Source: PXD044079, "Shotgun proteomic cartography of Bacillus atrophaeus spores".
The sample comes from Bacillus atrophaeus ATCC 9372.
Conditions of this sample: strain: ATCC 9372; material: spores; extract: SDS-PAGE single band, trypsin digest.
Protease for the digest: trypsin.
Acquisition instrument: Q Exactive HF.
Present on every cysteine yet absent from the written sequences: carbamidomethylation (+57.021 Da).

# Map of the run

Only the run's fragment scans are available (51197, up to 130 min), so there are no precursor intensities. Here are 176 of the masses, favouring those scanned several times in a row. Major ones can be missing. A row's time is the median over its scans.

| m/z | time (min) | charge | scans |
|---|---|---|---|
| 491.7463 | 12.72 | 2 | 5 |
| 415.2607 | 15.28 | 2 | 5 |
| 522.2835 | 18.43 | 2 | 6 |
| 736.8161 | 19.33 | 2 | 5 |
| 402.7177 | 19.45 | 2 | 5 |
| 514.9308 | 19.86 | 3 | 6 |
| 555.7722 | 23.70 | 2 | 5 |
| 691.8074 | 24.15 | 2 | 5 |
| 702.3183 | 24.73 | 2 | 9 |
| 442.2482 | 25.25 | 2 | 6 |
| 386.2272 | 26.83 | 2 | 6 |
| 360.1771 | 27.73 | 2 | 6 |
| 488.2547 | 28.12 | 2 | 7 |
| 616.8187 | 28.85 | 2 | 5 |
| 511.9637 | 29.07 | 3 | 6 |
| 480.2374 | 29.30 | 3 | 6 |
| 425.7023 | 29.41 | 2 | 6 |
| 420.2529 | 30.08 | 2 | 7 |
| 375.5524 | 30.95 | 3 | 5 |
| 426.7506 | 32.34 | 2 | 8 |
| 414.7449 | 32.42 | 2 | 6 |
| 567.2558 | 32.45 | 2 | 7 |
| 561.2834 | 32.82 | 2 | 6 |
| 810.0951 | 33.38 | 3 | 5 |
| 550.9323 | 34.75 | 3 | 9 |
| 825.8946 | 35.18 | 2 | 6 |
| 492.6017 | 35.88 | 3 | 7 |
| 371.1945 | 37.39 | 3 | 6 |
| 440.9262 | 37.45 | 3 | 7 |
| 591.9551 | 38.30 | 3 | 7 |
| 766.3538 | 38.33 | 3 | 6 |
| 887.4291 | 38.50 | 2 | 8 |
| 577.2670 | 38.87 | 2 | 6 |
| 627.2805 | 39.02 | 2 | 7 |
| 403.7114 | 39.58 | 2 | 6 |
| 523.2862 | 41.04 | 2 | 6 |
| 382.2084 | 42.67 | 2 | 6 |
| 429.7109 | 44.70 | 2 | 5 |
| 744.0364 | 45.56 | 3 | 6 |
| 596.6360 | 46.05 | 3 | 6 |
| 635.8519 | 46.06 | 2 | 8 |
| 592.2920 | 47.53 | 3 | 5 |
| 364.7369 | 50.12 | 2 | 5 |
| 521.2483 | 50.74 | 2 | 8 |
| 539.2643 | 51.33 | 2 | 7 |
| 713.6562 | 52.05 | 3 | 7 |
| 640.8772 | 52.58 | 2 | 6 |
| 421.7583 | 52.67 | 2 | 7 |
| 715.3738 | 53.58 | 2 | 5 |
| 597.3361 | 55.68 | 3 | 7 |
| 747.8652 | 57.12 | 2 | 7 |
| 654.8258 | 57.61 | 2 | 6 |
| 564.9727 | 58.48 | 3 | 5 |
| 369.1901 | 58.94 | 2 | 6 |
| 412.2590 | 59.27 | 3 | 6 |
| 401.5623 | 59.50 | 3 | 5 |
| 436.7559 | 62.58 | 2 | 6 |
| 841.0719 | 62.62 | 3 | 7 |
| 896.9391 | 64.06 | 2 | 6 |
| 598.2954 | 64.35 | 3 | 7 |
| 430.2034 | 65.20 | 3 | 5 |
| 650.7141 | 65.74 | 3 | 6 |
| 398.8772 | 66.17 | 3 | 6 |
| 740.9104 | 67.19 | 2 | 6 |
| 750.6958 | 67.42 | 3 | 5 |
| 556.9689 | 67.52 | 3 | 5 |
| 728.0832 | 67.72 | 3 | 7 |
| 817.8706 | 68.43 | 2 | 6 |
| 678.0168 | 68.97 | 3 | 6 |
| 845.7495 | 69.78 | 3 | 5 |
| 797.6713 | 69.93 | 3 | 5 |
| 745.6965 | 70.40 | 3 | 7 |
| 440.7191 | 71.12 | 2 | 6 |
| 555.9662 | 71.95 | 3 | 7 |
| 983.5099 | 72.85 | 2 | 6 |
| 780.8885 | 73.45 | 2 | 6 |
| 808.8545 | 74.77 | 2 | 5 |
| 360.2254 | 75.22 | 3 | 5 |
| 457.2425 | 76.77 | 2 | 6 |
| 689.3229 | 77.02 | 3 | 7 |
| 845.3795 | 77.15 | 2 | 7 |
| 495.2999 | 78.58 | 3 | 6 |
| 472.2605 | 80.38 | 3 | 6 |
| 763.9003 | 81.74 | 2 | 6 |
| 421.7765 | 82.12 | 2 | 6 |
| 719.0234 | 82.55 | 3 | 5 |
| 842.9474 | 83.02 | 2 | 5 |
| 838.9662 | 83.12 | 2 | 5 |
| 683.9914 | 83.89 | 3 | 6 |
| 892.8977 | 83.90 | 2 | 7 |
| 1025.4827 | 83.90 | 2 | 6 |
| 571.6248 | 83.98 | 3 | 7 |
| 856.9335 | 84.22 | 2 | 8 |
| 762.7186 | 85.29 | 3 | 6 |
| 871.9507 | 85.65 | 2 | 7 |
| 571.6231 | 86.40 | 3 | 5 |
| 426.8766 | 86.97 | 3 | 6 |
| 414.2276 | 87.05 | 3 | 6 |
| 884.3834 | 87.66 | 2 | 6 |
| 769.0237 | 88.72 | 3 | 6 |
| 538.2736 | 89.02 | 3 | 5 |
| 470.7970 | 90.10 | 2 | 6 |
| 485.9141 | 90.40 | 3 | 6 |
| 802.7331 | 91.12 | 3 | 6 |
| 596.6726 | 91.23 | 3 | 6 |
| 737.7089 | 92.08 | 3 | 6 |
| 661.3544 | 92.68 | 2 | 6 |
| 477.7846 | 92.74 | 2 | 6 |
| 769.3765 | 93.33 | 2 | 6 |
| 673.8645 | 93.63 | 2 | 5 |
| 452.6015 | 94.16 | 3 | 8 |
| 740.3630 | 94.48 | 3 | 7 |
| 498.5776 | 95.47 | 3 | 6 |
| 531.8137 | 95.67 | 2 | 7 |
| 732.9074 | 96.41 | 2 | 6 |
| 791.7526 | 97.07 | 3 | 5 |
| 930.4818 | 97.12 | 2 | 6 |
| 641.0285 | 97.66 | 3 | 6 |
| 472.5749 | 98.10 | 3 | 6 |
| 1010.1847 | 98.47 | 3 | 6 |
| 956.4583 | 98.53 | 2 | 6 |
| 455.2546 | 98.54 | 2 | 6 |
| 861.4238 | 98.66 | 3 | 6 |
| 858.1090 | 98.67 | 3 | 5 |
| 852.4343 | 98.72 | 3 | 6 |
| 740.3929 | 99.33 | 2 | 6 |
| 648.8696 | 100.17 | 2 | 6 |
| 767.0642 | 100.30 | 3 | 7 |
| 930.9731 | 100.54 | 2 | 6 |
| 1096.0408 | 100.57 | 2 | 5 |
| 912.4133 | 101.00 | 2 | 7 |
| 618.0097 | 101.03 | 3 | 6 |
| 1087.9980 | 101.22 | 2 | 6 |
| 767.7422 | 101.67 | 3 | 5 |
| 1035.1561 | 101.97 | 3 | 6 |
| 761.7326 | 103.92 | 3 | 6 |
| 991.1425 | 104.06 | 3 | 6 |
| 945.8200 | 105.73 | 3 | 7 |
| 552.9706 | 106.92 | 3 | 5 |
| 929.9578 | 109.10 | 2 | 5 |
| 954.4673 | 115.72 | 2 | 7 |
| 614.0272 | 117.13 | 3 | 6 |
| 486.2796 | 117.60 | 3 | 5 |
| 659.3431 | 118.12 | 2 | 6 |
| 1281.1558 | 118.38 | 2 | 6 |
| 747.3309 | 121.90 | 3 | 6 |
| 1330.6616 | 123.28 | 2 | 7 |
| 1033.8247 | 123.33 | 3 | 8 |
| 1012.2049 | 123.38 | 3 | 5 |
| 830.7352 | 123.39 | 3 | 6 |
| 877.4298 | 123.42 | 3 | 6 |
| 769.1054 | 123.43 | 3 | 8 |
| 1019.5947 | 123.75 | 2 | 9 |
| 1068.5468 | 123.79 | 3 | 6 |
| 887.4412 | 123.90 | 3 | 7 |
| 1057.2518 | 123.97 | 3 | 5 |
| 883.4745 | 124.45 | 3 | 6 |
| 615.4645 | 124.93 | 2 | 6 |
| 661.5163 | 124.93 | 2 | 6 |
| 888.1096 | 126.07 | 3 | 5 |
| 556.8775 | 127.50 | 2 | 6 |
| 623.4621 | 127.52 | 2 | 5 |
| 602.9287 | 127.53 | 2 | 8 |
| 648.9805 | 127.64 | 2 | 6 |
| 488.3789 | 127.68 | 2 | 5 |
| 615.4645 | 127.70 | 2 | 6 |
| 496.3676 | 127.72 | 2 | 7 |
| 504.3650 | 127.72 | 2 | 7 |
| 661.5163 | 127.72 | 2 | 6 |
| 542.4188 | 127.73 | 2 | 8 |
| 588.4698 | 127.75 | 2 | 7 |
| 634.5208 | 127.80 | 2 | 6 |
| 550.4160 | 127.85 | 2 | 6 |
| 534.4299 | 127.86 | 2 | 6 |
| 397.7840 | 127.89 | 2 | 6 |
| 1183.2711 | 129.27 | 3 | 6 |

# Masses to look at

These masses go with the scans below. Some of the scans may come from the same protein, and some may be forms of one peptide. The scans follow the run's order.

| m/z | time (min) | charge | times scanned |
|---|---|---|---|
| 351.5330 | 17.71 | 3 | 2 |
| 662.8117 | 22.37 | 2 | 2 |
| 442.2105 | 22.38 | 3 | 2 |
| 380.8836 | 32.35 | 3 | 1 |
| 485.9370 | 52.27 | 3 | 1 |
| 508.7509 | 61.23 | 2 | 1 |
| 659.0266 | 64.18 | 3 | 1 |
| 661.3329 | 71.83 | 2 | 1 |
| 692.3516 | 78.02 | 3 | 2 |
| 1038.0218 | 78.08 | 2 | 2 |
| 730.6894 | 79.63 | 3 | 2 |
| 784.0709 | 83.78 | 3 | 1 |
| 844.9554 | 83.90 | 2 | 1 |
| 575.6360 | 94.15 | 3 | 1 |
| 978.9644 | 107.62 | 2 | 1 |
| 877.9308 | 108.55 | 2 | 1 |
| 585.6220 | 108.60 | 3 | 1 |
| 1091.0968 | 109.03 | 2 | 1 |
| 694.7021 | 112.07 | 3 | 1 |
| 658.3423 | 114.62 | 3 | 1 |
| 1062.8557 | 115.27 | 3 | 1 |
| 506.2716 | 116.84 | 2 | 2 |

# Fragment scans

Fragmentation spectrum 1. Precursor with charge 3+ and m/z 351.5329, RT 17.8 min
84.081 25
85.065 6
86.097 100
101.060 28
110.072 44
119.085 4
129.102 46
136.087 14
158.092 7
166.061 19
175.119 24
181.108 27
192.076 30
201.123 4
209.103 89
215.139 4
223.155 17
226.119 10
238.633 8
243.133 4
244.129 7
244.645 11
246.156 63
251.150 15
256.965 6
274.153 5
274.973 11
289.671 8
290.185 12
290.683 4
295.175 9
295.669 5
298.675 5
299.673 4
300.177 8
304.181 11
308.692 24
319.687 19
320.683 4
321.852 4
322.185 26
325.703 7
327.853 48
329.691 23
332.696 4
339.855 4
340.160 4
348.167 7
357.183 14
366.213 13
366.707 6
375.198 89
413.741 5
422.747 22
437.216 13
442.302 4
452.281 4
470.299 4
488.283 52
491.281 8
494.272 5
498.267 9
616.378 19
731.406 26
Proposed sequence: AHIDKLEAR
How sure: 99%
Identified fragments: 84.081: Imm-K-NH3 | 86.097: Imm-L/I | 110.072: Imm-H | 158.092: y1-NH3 | 175.119: y1 | 181.108: a2 | 209.103: b2 | 215.139: internal LE-CO | 223.155: internal HI-CO | 243.133: internal LE | 244.129: internal DK | 244.645: y4^2+ | 246.156: y2 | 251.150: internal HI | 274.153: b5-H2O^2+ | 300.177: y5-NH3^2+ | 304.181: b3-H2O | 308.692: y5^2+ | 322.185: b3 | 327.853: y8^3+ | 357.183: y3-H2O | 375.198: y3 | 413.741: y7-H2O^2+ | 422.747: y7^2+ | 437.216: b4 | 470.299: internal IDKL | 488.283: y4 | 491.281: y8^2+ | 494.272: internal HIDK | 616.378: y5 | 731.406: y6

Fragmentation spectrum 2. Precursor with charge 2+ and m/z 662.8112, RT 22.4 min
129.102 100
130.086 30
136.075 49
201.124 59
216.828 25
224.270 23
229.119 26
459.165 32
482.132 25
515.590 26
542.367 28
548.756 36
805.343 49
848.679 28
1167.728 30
Proposed sequence: DIYKGHDGYEK
How sure: 60%
Other contenders: something unlisted (confidence 40%)
Identified fragments: 129.102: y1-H2O | 130.086: y1-NH3 | 136.075: Imm-Y | 201.124: a2 | 229.119: b2 | 548.756: y9^2+ | 805.343: y7

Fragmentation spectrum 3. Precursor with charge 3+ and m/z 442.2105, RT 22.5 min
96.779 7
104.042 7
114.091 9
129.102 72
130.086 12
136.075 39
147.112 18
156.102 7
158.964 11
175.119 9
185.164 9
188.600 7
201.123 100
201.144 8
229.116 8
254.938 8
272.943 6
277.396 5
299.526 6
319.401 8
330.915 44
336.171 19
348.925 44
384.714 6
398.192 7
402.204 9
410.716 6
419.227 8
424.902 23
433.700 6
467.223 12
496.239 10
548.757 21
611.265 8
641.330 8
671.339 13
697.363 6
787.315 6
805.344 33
Proposed sequence: DIYKGHDGYEK
How sure: 99%
Identified fragments: 129.102: y1-H2O | 130.086: y1-NH3 | 136.075: Imm-Y | 147.112: y1 | 201.123: a2 | 229.116: b2 | 467.223: y8^2+ | 496.239: y4 | 548.757: y9^2+ | 611.265: y5 | 805.344: y7

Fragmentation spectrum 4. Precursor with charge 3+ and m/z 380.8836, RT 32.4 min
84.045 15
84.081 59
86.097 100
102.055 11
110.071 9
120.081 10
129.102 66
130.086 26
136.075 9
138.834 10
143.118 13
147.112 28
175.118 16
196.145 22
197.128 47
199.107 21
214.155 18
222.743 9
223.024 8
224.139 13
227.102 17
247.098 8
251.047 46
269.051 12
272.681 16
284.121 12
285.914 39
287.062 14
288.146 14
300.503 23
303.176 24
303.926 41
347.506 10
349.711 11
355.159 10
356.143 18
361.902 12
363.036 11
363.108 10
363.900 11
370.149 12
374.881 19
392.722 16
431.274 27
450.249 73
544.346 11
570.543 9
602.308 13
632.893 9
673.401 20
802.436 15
Proposed sequence: QLPEEIKQR
How sure: 99%
Identified fragments: 84.045: Imm-E-H2O | 84.081: Imm-K-NH3 | 86.097: Imm-L/I | 102.055: Imm-E | 175.118: y1 | 214.155: a2 | 224.139: b2-H2O | 272.681: y4^2+ | 300.503: y7^3+ | 303.176: y2 | 356.143: internal PEE | 374.881: p-H2O^3+ | 392.722: y6-H2O^2+ | 431.274: y3 | 450.249: y7^2+ | 544.346: y4 | 673.401: y5 | 802.436: y6

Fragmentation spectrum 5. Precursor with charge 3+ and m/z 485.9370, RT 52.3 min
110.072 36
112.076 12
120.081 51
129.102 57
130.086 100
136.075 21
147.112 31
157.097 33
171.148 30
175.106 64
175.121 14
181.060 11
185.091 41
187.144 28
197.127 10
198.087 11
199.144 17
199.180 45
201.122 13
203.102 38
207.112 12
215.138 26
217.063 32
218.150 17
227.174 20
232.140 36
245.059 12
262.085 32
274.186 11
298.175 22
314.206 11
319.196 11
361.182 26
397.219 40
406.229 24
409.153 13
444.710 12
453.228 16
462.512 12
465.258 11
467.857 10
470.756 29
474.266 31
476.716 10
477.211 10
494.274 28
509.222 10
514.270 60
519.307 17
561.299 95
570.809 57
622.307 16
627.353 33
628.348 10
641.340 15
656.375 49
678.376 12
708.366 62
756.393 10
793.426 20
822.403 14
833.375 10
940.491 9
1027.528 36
Proposed sequence: TTLLSFHHLSTAK
How sure: 99%
Identified fragments: 110.072: Imm-H | 120.081: Imm-F | 129.102: y1-H2O | 130.086: y1-NH3 | 147.112: y1 | 175.106: a2 | 185.091: b2-H2O | 187.144: internal TL-CO | 197.127: internal TL-H2O | 199.180: internal LL-CO | 201.122: y2-NH3 | 203.102: b2 | 215.138: internal TL | 218.150: y2 | 227.174: internal LL | 298.175: b3-H2O | 314.206: internal LLS | 319.196: y3 | 397.219: y7^2+ | 406.229: y4 | 470.756: y8^2+ | 509.222: internal SFHH | 514.270: y9^2+ | 519.307: y5 | 570.809: y10^2+ | 627.353: y11^2+ | 656.375: y6 | 793.426: y7 | 940.491: y8 | 1027.528: y9

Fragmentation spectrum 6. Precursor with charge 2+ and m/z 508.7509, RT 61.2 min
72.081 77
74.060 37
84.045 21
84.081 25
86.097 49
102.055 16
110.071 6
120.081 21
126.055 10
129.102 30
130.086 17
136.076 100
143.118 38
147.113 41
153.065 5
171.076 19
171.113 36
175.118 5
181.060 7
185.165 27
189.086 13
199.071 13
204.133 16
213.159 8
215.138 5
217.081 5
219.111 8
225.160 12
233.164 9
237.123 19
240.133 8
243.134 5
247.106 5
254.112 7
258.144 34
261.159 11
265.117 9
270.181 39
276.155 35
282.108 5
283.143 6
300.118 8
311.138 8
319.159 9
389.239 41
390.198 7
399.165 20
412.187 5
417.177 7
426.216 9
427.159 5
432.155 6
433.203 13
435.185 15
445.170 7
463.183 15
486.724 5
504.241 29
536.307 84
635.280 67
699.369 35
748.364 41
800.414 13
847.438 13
Proposed sequence: ESTYFLEK
How sure: 99%
Identified fragments: 74.060: Imm-T | 84.045: Imm-E-H2O | 84.081: Imm-K-NH3 | 86.097: Imm-L/I | 102.055: a1 | 120.081: Imm-F | 129.102: y1-H2O | 130.086: y1-NH3 | 136.076: Imm-Y | 147.113: y1 | 189.086: a2 | 199.071: b2-H2O | 215.138: internal LE-CO | 217.081: b2 | 233.164: internal FL-CO | 237.123: internal TY-CO | 243.134: internal LE | 247.106: internal TY-H2O | 258.144: y2-H2O | 261.159: internal FL | 265.117: internal TY | 276.155: y2 | 283.143: internal YF-CO | 300.118: b3-H2O | 311.138: internal YF | 389.239: y3 | 412.187: internal TYF | 463.183: b4-H2O | 536.307: y4 | 699.369: y5 | 800.414: y6
Probably co-isolated: GLVIMANDGK (2+), giving 171.113: b2 | 204.133: y2 | 270.181: b3 | 319.159: y3 | 433.203: y4 | 504.241: y5 | 635.280: y6 | 748.364: y7 | 847.438: y8

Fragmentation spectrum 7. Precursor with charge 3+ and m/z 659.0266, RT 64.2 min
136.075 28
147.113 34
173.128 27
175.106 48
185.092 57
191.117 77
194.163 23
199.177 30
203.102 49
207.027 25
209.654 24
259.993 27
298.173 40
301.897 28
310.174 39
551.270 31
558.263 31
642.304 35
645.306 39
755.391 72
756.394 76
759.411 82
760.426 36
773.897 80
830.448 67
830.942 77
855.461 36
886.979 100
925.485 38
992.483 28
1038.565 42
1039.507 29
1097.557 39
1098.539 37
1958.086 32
Against scan 5, the neutral mass is about 519.27 Da heavier. Recurring here: scan 5's b2 and y1. Shifted by that mass, divided by the ion's charge: scan 5's y4 to 925.485 (y8 here), y5 to 1038.565 (y9 here), y9^2+ to 773.897 (y13^2+ here), y10^2+ to 830.448 (y14^2+ here), y11^2+ to 886.979 (y15^2+ here).
Proposed sequence: TTLLSFHHLSTAKDIYK
How sure: 90%
Identified fragments: 136.075: Imm-Y | 147.113: y1 | 175.106: a2 | 185.092: b2-H2O | 203.102: b2 | 298.173: b3-H2O | 310.174: y2 | 773.897: y13^2+ | 830.448: y14^2+ | 886.979: y15^2+ | 925.485: y8 | 1038.565: y9

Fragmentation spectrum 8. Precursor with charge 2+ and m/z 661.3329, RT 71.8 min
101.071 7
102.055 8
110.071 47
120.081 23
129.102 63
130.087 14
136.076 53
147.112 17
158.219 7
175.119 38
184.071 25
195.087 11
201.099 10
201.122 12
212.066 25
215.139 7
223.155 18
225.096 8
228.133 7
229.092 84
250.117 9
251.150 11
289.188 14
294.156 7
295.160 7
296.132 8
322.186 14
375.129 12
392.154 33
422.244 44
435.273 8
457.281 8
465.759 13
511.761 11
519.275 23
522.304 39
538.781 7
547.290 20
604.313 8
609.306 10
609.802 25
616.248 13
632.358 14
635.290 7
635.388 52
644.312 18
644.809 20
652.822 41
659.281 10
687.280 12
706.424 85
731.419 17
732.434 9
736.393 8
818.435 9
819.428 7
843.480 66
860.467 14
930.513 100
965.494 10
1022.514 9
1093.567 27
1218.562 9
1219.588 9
Proposed sequence: NNYSHALSLFR
How sure: 90%
Identified fragments: 110.071: Imm-H | 120.081: Imm-F | 136.076: Imm-Y | 175.119: y1 | 201.099: a2 | 201.122: internal LS | 212.066: b2-NH3 | 225.096: internal SH | 229.092: b2 | 296.132: internal SHA | 322.186: y2 | 375.129: b3-NH3 | 392.154: b3 | 422.244: y7^2+ | 435.273: y3 | 465.759: y8^2+ | 522.304: y4 | 538.781: y9-NH3^2+ | 547.290: y9^2+ | 604.313: y10^2+ | 616.248: b5 | 635.388: y5 | 652.822: p-NH3^2+ | 687.280: b6 | 706.424: y6 | 843.480: y7 | 930.513: y8 | 1093.567: y9

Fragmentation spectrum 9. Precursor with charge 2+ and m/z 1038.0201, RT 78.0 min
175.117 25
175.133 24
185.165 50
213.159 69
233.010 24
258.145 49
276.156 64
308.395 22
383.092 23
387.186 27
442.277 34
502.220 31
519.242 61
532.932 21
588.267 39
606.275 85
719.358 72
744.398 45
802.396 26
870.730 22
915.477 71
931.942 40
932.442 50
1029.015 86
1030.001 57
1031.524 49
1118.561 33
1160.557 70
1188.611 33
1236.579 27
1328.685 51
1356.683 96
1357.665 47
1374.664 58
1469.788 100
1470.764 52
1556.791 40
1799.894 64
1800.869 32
Proposed sequence: VLMEDISSREPVLSNEEK
How sure: 99%
Identified fragments: 185.165: a2 | 213.159: b2 | 258.145: y2-H2O | 276.156: y2 | 387.186: y3-H2O | 502.220: y4-NH3 | 519.242: y4 | 588.267: b5 | 606.275: y5 | 719.358: y6 | 744.398: y13^2+ | 915.477: y8 | 931.942: y16^2+ | 932.442: y16^2+ M+1 | 1029.015: p-H2O^2+ | 1031.524: b9 | 1160.557: b10 | 1328.685: a12 | 1356.683: b12 | 1357.665: y12-NH3 | 1374.664: y12 | 1469.788: b13 | 1470.764: y13-NH3 | 1556.791: b14 | 1799.894: b16

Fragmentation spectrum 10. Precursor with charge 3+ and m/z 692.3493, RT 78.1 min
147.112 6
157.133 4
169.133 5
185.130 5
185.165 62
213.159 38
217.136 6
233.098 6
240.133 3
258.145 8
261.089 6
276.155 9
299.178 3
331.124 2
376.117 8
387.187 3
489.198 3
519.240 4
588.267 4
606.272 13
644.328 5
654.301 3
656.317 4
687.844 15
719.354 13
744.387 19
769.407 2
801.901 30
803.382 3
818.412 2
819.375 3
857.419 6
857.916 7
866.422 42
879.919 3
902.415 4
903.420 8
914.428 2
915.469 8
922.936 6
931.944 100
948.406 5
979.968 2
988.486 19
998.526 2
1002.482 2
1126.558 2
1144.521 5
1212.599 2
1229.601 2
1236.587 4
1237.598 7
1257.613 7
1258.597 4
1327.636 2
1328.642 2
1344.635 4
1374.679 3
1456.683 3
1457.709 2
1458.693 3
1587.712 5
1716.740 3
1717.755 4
Same neutral mass as scan 9, at another charge and at about the same time. Shared peaks include scan 9's y2, y4, y5, y6, y8, y12, y13^2+ and y16^2+.
Proposed sequence: VLMEDISSREPVLSNEEK
How sure: 99%
Identified fragments: 147.112: y1 | 185.165: a2 | 213.159: b2 | 258.145: y2-H2O | 261.089: internal ME | 276.155: y2 | 331.124: internal SNE | 376.117: internal MED | 387.187: y3-H2O | 489.198: internal LMED | 519.240: y4 | 588.267: b5 | 606.272: y5 | 644.328: y11^2+ | 687.844: y12^2+ | 719.354: y6 | 744.387: y13^2+ | 801.901: y14^2+ | 857.916: y15-NH3^2+ | 866.422: y15^2+ | 915.469: y8 | 922.936: y16-H2O^2+ | 931.944: y16^2+ | 979.968: y17-NH3^2+ | 988.486: y17^2+ | 1257.613: b11 | 1374.679: y12

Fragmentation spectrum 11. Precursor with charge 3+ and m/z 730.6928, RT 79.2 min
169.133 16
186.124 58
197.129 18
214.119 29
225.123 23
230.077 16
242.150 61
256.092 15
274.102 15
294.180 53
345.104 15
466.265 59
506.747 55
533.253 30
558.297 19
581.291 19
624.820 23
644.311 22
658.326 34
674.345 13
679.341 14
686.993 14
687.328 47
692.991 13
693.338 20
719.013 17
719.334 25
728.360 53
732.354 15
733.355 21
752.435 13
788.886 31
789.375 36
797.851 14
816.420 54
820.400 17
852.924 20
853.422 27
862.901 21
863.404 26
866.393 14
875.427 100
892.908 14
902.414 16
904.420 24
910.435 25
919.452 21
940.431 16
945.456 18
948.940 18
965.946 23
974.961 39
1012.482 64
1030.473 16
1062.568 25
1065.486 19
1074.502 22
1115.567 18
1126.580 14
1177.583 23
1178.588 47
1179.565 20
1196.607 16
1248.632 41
Proposed sequence: IQEDKHNEAIHFFDTAFK
How sure: 99%
Identified fragments: 225.123: b2-NH3 | 242.150: b2 | 294.180: y2 | 466.265: y4 | 506.747: y8^2+ | 533.253: b9^2+ | 581.291: y5 | 658.326: b11^2+ | 692.991: y17^3+ | 728.360: y6 | 733.355: b6-H2O | 788.886: y13^2+ | 852.924: y14^2+ | 853.422: y14^2+ M+1 | 862.901: b14^2+ | 863.404: b14^2+ M+1 | 875.427: y7 | 904.420: b15-H2O^2+ | 910.435: y15^2+ | 940.431: b16-NH3^2+ | 948.940: b16^2+ | 965.946: y16-H2O^2+ | 974.961: y16^2+ | 1012.482: y8 | 1030.473: y17-NH3^2+ | 1065.486: b9 | 1178.588: b10 | 1179.565: y10-NH3 | 1196.607: y10

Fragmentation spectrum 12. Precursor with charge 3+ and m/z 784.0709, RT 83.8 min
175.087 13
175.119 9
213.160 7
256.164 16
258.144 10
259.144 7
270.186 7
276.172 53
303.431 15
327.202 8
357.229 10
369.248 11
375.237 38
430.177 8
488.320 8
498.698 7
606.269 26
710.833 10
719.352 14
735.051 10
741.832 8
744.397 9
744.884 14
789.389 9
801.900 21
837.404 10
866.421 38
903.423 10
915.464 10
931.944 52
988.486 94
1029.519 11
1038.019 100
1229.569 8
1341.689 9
Relative to scan 10, this peptide measures about 275.16 Da heavier. The peaks in common include scan 10's y5, y6, y8, y13^2+, y14^2+, y15^2+, y16^2+ and y17^2+. Moved by the same mass: scan 10's b2 to 488.320 (b4 here).
Proposed sequence: FKVLMEDISSREPVLSNEEK
How sure: 99%
Identified fragments: 213.160: internal VL | 258.144: y2-H2O | 259.144: b2-NH3 | 276.172: b2 | 357.229: b3-H2O | 375.237: b3 | 488.320: b4 | 606.269: y5 | 719.352: y6 | 744.397: y13^2+ | 801.900: y14^2+ | 866.421: y15^2+ | 915.464: y8 | 931.944: y16^2+ | 988.486: y17^2+ | 1029.519: b18-NH3^2+ | 1038.019: b18^2+

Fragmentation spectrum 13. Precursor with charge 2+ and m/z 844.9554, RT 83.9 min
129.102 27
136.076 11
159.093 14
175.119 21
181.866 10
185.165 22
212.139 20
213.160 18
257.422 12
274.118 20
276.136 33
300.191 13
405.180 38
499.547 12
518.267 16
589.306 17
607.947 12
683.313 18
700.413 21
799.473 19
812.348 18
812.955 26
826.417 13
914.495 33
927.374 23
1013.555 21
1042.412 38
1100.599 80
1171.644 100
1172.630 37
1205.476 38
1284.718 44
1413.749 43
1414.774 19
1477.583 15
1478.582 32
Proposed sequence: M[Oxidation]KEIASVDVANLINR
How sure: 99%
Identified fragments: 175.119: y1 | 212.139: b2-CH4SO | 276.136: b2 | 405.180: b3 | 518.267: b4 | 589.306: b5 | 700.413: y6 | 799.473: y7 | 812.955: p-CH4SO^2+ | 914.495: y8 | 1013.555: y9 | 1100.599: y10 | 1171.644: y11 | 1284.718: y12 | 1413.749: y13

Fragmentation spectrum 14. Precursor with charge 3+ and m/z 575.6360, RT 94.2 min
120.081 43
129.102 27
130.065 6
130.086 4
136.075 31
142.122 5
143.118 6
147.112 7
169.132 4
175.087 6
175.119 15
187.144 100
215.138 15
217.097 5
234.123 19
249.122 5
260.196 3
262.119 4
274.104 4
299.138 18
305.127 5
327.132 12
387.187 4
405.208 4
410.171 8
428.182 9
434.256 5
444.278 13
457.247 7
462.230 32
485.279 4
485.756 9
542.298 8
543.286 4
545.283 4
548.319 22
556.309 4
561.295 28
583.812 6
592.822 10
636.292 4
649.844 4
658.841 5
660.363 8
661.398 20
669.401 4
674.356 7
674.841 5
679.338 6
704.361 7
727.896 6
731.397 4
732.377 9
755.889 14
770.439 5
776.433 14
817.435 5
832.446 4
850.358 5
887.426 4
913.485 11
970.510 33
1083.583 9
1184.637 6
Proposed sequence: TIYYTIGHDIPLYR
How sure: 99%
Identified fragments: 136.075: Imm-Y | 175.119: y1 | 187.144: a2 | 215.138: b2 | 299.138: internal YY-CO | 327.132: internal YY | 410.171: internal YYT-H2O | 428.182: internal YYT | 457.247: y7^2+ | 485.756: y8^2+ | 542.298: y9^2+ | 548.319: y4 | 583.812: y10-H2O^2+ | 592.822: y10^2+ | 661.398: y5 | 674.356: y11^2+ | 755.889: y12^2+ | 776.433: y6 | 913.485: y7 | 970.510: y8 | 1083.583: y9 | 1184.637: y10

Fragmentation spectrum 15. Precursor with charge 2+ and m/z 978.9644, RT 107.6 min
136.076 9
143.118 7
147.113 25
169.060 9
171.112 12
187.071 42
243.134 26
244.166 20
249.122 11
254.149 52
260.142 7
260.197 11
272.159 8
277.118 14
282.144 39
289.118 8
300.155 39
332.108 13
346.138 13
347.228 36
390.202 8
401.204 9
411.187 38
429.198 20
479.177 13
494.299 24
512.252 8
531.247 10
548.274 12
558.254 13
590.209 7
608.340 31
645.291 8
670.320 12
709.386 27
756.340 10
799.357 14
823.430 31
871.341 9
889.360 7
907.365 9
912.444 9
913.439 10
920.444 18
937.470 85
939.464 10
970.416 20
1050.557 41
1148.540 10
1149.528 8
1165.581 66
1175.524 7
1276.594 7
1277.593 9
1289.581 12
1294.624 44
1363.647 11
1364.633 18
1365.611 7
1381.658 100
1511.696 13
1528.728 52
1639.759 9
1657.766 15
Proposed sequence: EGIEFSEDINNTNFSLK
How sure: 99%
Identified fragments: 143.118: internal GI-CO | 147.113: y1 | 169.060: b2-H2O | 171.112: internal GI | 187.071: b2 | 243.134: internal IE | 249.122: internal EF-CO | 260.197: y2 | 272.159: a3 | 277.118: internal EF | 282.144: b3-H2O | 300.155: b3 | 332.108: internal SED | 347.228: y3 | 390.202: internal IEF | 401.204: a4 | 411.187: b4-H2O | 429.198: b4 | 479.177: internal FSED | 494.299: y4 | 558.254: b5-H2O | 608.340: y5 | 645.291: b6-H2O | 709.386: y6 | 823.430: y7 | 889.360: b8-H2O | 907.365: b8 | 920.444: y8-NH3 | 937.470: y8 | 1050.557: y9 | 1165.581: y10 | 1277.593: y11-NH3 | 1294.624: y11 | 1363.647: y12-H2O | 1364.633: y12-NH3 | 1381.658: y12 | 1511.696: y13-NH3 | 1528.728: y13 | 1639.759: y14-H2O | 1657.766: y14

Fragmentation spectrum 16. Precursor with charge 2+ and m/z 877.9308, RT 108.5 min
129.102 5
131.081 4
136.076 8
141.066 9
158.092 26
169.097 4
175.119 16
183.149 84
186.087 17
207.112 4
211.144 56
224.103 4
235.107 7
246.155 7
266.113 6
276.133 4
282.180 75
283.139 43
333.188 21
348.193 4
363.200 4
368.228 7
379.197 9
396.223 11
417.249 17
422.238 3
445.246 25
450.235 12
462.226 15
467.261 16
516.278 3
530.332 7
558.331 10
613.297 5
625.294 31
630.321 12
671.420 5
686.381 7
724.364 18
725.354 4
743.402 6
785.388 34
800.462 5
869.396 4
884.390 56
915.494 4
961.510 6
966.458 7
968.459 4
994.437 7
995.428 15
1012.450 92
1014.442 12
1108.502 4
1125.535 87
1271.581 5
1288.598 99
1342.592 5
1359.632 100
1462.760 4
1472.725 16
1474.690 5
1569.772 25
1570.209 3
Proposed sequence: NAPIAYLQCVYESAR
How sure: 99%
Identified fragments: 136.076: Imm-Y | 158.092: a2 | 169.097: internal AP | 175.119: y1 | 183.149: internal PI-CO | 186.087: b2 | 207.112: internal AY-CO | 211.144: internal PI | 235.107: internal AY | 246.155: y2 | 266.113: b3-NH3 | 282.180: internal API | 283.139: b3 | 333.188: y3 | 348.193: internal IAY | 368.228: a4 | 379.197: b4-NH3 | 396.223: b4 | 445.246: internal PIAY | 450.235: b5-NH3 | 462.226: y4 | 467.261: b5 | 558.331: internal PIAYL | 613.297: b6-NH3 | 625.294: y5 | 630.321: b6 | 686.381: internal PIAYLQ | 724.364: y6 | 743.402: b7 | 785.388: y13^2+ | 884.390: y7 | 994.437: y8-H2O | 995.428: y8-NH3 | 1012.450: y8 | 1108.502: y9-NH3 | 1125.535: y9 | 1271.581: y10-NH3 | 1288.598: y10 | 1359.632: y11 | 1472.725: y12 | 1569.772: y13

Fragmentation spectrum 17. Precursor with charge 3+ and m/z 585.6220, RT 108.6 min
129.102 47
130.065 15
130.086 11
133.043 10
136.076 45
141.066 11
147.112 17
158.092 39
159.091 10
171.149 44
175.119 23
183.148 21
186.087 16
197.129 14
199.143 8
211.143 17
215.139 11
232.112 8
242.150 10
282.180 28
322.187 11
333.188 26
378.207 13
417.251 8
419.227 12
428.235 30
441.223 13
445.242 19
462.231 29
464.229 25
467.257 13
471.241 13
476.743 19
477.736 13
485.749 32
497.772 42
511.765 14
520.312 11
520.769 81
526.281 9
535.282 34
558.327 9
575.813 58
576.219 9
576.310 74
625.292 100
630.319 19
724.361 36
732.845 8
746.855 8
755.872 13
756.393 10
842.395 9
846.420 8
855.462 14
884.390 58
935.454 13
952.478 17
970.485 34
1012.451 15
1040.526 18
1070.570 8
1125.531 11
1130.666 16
Same neutral mass as scan 16, at another charge and at about the same time. The peaks in common include scan 16's y1, y3, y4, y5, y6, y7, y8 and y9.
Proposed sequence: NAPIAYLQCVYESAR
How sure: 99%
Identified fragments: 133.043: Imm-C(cam) | 136.076: Imm-Y | 158.092: a2 | 175.119: y1 | 186.087: b2 | 282.180: internal API | 333.188: y3 | 445.242: internal PIAY | 462.231: y4 | 467.257: b5 | 558.327: internal PIAYL | 625.292: y5 | 630.319: b6 | 724.361: y6 | 884.390: y7 | 1012.451: y8 | 1125.531: y9

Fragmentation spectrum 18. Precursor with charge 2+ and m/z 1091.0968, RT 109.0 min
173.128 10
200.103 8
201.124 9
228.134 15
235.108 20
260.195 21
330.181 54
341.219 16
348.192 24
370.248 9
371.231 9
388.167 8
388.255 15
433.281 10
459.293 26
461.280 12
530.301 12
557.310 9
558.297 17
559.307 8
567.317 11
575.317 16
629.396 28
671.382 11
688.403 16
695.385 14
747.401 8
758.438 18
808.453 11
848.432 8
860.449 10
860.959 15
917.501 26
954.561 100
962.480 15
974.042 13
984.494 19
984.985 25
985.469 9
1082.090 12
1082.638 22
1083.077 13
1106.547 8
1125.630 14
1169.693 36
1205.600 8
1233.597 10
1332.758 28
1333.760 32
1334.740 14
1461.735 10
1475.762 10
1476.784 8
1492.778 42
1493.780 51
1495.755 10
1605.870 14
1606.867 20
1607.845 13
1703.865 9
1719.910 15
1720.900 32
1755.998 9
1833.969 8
Proposed sequence: FSILNLCYSKPVEGLAQIK at M+1
How sure: 99%
Identified fragments: 173.128: internal SI-CO | 200.103: internal AQ | 201.124: internal SI | 228.134: internal LN | 235.108: b2 | 260.195: y2 | 330.181: b3-H2O | 341.219: internal ILN | 348.192: b3 | 371.231: y3-NH3 | 388.167: internal NLC | 388.255: y3 | 433.281: a4 | 459.293: y4 | 461.280: b4 | 557.310: b5-H2O | 558.297: b5-NH3 | 567.317: internal PVEGLA | 575.317: b5 | 629.396: y6 | 671.382: b6-NH3 | 688.403: b6 | 758.438: y7 | 848.432: b7 | 860.449: y15^2+ | 954.561: y9 | 1082.090: p-NH3^2+ | 1082.638: y10 | 1169.693: y11 | 1332.758: y12 | 1333.760: y12 M+1 | 1475.762: y13-NH3 | 1492.778: y13 | 1493.780: y13 M+1 | 1605.870: y14 | 1606.867: y14 M+1 | 1703.865: b15-H2O | 1719.910: y15 | 1720.900: y15 M+1

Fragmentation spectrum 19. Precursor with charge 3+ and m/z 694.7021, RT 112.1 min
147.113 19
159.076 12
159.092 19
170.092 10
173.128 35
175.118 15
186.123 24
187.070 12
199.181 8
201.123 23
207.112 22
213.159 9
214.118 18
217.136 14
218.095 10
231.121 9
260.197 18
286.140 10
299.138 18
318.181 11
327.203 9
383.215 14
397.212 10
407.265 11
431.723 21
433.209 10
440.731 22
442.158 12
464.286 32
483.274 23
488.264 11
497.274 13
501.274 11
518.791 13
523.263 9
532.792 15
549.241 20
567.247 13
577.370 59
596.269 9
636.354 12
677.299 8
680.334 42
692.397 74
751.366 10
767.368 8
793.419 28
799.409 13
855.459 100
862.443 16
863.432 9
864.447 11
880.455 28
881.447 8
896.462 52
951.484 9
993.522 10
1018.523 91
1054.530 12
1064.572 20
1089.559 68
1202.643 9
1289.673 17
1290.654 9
Proposed sequence: ADDKHLLSLAYYDLGFLK
How sure: 99%
Identified fragments: 147.113: y1 | 159.076: a2 | 173.128: internal LS-CO | 187.070: b2 | 201.123: internal LS | 260.197: y2 | 286.140: internal DLG | 318.181: internal LGF | 397.212: b7^2+ | 407.265: y3 | 431.723: b8-H2O^2+ | 433.209: internal DLGF | 440.731: b8^2+ | 442.158: internal YYD | 464.286: y4 | 488.264: b9-H2O^2+ | 497.274: b9^2+ | 532.792: b10^2+ | 549.241: b5-H2O | 567.247: b5 | 577.370: y5 | 680.334: b6 | 692.397: y6 | 793.419: b7 | 855.459: y7 | 862.443: b8-H2O | 863.432: b8-NH3 | 880.455: b8 | 1018.523: y8 | 1064.572: b10 | 1089.559: y9 | 1202.643: y10 | 1289.673: y11

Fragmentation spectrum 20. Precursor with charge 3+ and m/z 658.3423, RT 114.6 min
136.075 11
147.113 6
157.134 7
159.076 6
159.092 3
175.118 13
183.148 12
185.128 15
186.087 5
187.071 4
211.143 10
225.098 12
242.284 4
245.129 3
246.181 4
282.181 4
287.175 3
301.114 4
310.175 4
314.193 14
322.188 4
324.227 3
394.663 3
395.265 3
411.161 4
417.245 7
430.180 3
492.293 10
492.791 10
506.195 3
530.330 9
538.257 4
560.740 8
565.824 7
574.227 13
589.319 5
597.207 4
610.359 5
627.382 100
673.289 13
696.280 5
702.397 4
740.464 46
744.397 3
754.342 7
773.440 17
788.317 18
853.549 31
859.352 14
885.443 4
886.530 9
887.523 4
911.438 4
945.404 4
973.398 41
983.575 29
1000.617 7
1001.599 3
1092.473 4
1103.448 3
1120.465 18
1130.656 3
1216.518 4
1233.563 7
Proposed sequence: SHADYVDANFLLPLLER
How sure: 99%
Identified fragments: 136.075: Imm-Y | 159.076: internal AD-CO | 175.118: y1 | 183.148: internal LP-CO | 186.087: internal AN | 187.071: internal AD | 211.143: internal LP | 225.098: b2 | 301.114: internal DAN | 314.193: y5^2+ | 324.227: internal LLP | 394.663: b7^2+ | 411.161: b4 | 417.245: y3 | 430.180: b8^2+ | 492.293: y8-NH3^2+ | 492.791: y8-NH3^2+ M+1 | 530.330: y4 | 560.740: b10^2+ | 574.227: b5 | 610.359: y5-NH3 | 627.382: y5 | 673.289: b6 | 740.464: y6 | 788.317: b7 | 853.549: y7 | 859.352: b8 | 945.404: a9 | 973.398: b9 | 1000.617: y8 | 1092.473: a10 | 1103.448: b10-NH3 | 1120.465: b10 | 1216.518: b11-NH3 | 1233.563: b11

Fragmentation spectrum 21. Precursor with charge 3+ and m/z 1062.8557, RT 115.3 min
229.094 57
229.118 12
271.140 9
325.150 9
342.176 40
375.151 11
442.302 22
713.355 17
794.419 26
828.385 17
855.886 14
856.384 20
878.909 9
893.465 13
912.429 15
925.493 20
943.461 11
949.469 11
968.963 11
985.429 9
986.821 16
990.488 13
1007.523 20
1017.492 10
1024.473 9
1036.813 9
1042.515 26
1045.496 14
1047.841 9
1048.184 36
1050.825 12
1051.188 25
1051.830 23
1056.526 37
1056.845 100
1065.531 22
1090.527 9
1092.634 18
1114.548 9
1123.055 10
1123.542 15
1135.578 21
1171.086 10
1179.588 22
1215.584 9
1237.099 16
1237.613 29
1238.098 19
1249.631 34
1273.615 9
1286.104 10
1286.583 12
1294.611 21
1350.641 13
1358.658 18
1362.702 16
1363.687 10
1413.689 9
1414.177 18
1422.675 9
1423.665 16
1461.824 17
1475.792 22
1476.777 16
Proposed sequence: no peptide assigned

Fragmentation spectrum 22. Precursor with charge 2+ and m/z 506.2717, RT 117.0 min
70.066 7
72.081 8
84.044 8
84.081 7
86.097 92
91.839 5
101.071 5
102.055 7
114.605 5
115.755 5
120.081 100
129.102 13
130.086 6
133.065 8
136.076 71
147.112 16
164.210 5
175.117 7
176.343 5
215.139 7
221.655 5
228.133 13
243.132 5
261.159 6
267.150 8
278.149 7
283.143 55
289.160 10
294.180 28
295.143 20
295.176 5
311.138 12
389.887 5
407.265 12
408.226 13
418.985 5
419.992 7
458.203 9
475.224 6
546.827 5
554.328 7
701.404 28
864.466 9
Proposed sequence: FYFFLFK
How sure: 99%
Identified fragments: 84.081: Imm-K-NH3 | 86.097: Imm-L/I | 120.081: Imm-F | 129.102: y1-H2O | 130.086: y1-NH3 | 136.076: Imm-Y | 147.112: y1 | 261.159: internal FL | 267.150: internal FF-CO | 283.143: a2 | 294.180: y2 | 295.143: internal FF | 311.138: b2 | 407.265: y3 | 408.226: internal FFL | 458.203: b3 | 554.328: y4 | 701.404: y5 | 864.466: y6

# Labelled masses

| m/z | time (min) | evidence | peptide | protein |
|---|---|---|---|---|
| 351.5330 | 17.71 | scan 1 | AHIDKLEAR | Response regulator aspartate phosphatase (A0ABN3ZBF2) |
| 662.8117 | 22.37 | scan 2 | DIYKGHDGYEK (uncertain) | Response regulator aspartate phosphatase (A0ABN3ZBF2), if the peptide is right |
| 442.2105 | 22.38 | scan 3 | DIYKGHDGYEK | Response regulator aspartate phosphatase (A0ABN3ZBF2) |
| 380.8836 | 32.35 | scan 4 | QLPEEIKQR | uvsE |
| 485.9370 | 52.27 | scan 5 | TTLLSFHHLSTAK | Response regulator aspartate phosphatase (A0ABN3ZBF2) |
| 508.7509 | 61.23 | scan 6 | ESTYFLEK | Response regulator aspartate phosphatase (A0ABN3ZBF2) |
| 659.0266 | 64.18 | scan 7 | TTLLSFHHLSTAKDIYK | Response regulator aspartate phosphatase (A0ABN3ZBF2) |
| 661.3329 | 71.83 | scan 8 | NNYSHALSLFR | Response regulator aspartate phosphatase (A0ABN3ZBF2) |
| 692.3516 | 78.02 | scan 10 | VLMEDISSREPVLSNEEK | Response regulator aspartate phosphatase (A0ABN3ZBF2) |
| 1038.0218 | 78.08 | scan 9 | VLMEDISSREPVLSNEEK | Response regulator aspartate phosphatase (A0ABN3ZBF2) |
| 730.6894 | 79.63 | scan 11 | IQEDKHNEAIHFFDTAFK | Response regulator aspartate phosphatase (A0ABN3ZBF2) |
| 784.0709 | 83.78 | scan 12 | FKVLMEDISSREPVLSNEEK | Response regulator aspartate phosphatase (A0ABN3ZBF2) |
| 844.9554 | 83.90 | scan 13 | M[Oxidation]KEIASVDVANLINR | Response regulator aspartate phosphatase (A0ABN3ZBF2) |
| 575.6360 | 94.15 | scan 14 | TIYYTIGHDIPLYR | uvsE |
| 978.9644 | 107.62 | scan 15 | EGIEFSEDINNTNFSLK | Response regulator aspartate phosphatase (A0ABN3ZBF2) |
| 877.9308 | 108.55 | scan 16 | NAPIAYLQCVYESAR | Response regulator aspartate phosphatase (A0ABN3ZBF2) |
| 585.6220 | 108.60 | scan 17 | NAPIAYLQCVYESAR | Response regulator aspartate phosphatase (A0ABN3ZBF2) |
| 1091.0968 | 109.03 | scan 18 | FSILNLCYSKPVEGLAQIK at M+1 | Response regulator aspartate phosphatase (A0ABN3ZBF2) |
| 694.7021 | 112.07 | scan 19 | ADDKHLLSLAYYDLGFLK | Response regulator aspartate phosphatase (A0ABN3ZBF2) |
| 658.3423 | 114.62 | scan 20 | SHADYVDANFLLPLLER | uvsE |
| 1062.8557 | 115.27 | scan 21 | no label | - |
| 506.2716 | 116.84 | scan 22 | FYFFLFK | Response regulator aspartate phosphatase (A0ABN3ZBF2) |

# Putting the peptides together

- Scans 1, 3, 5, 6, 7, 8, 9, 10, 11, 12, 13, 15, 16, 17, 18, 19 and 22: 15 peptides of Response regulator aspartate phosphatase (BATR1942_09930, A0ABN3ZBF2). These scans cover residues 1-15, 59-78, 87-93, 101-111, 142-165, 201-236, 243-257, 274-318 and 343-350 of its 363 residues. Scan 2 may belong here too.
- Scans 4, 14 and 20: 3 peptides of UV DNA damage endonuclease (uvsE, A0ABM5M215). These scans cover residues 54-67, 174-182 and 258-274 of its 320 residues.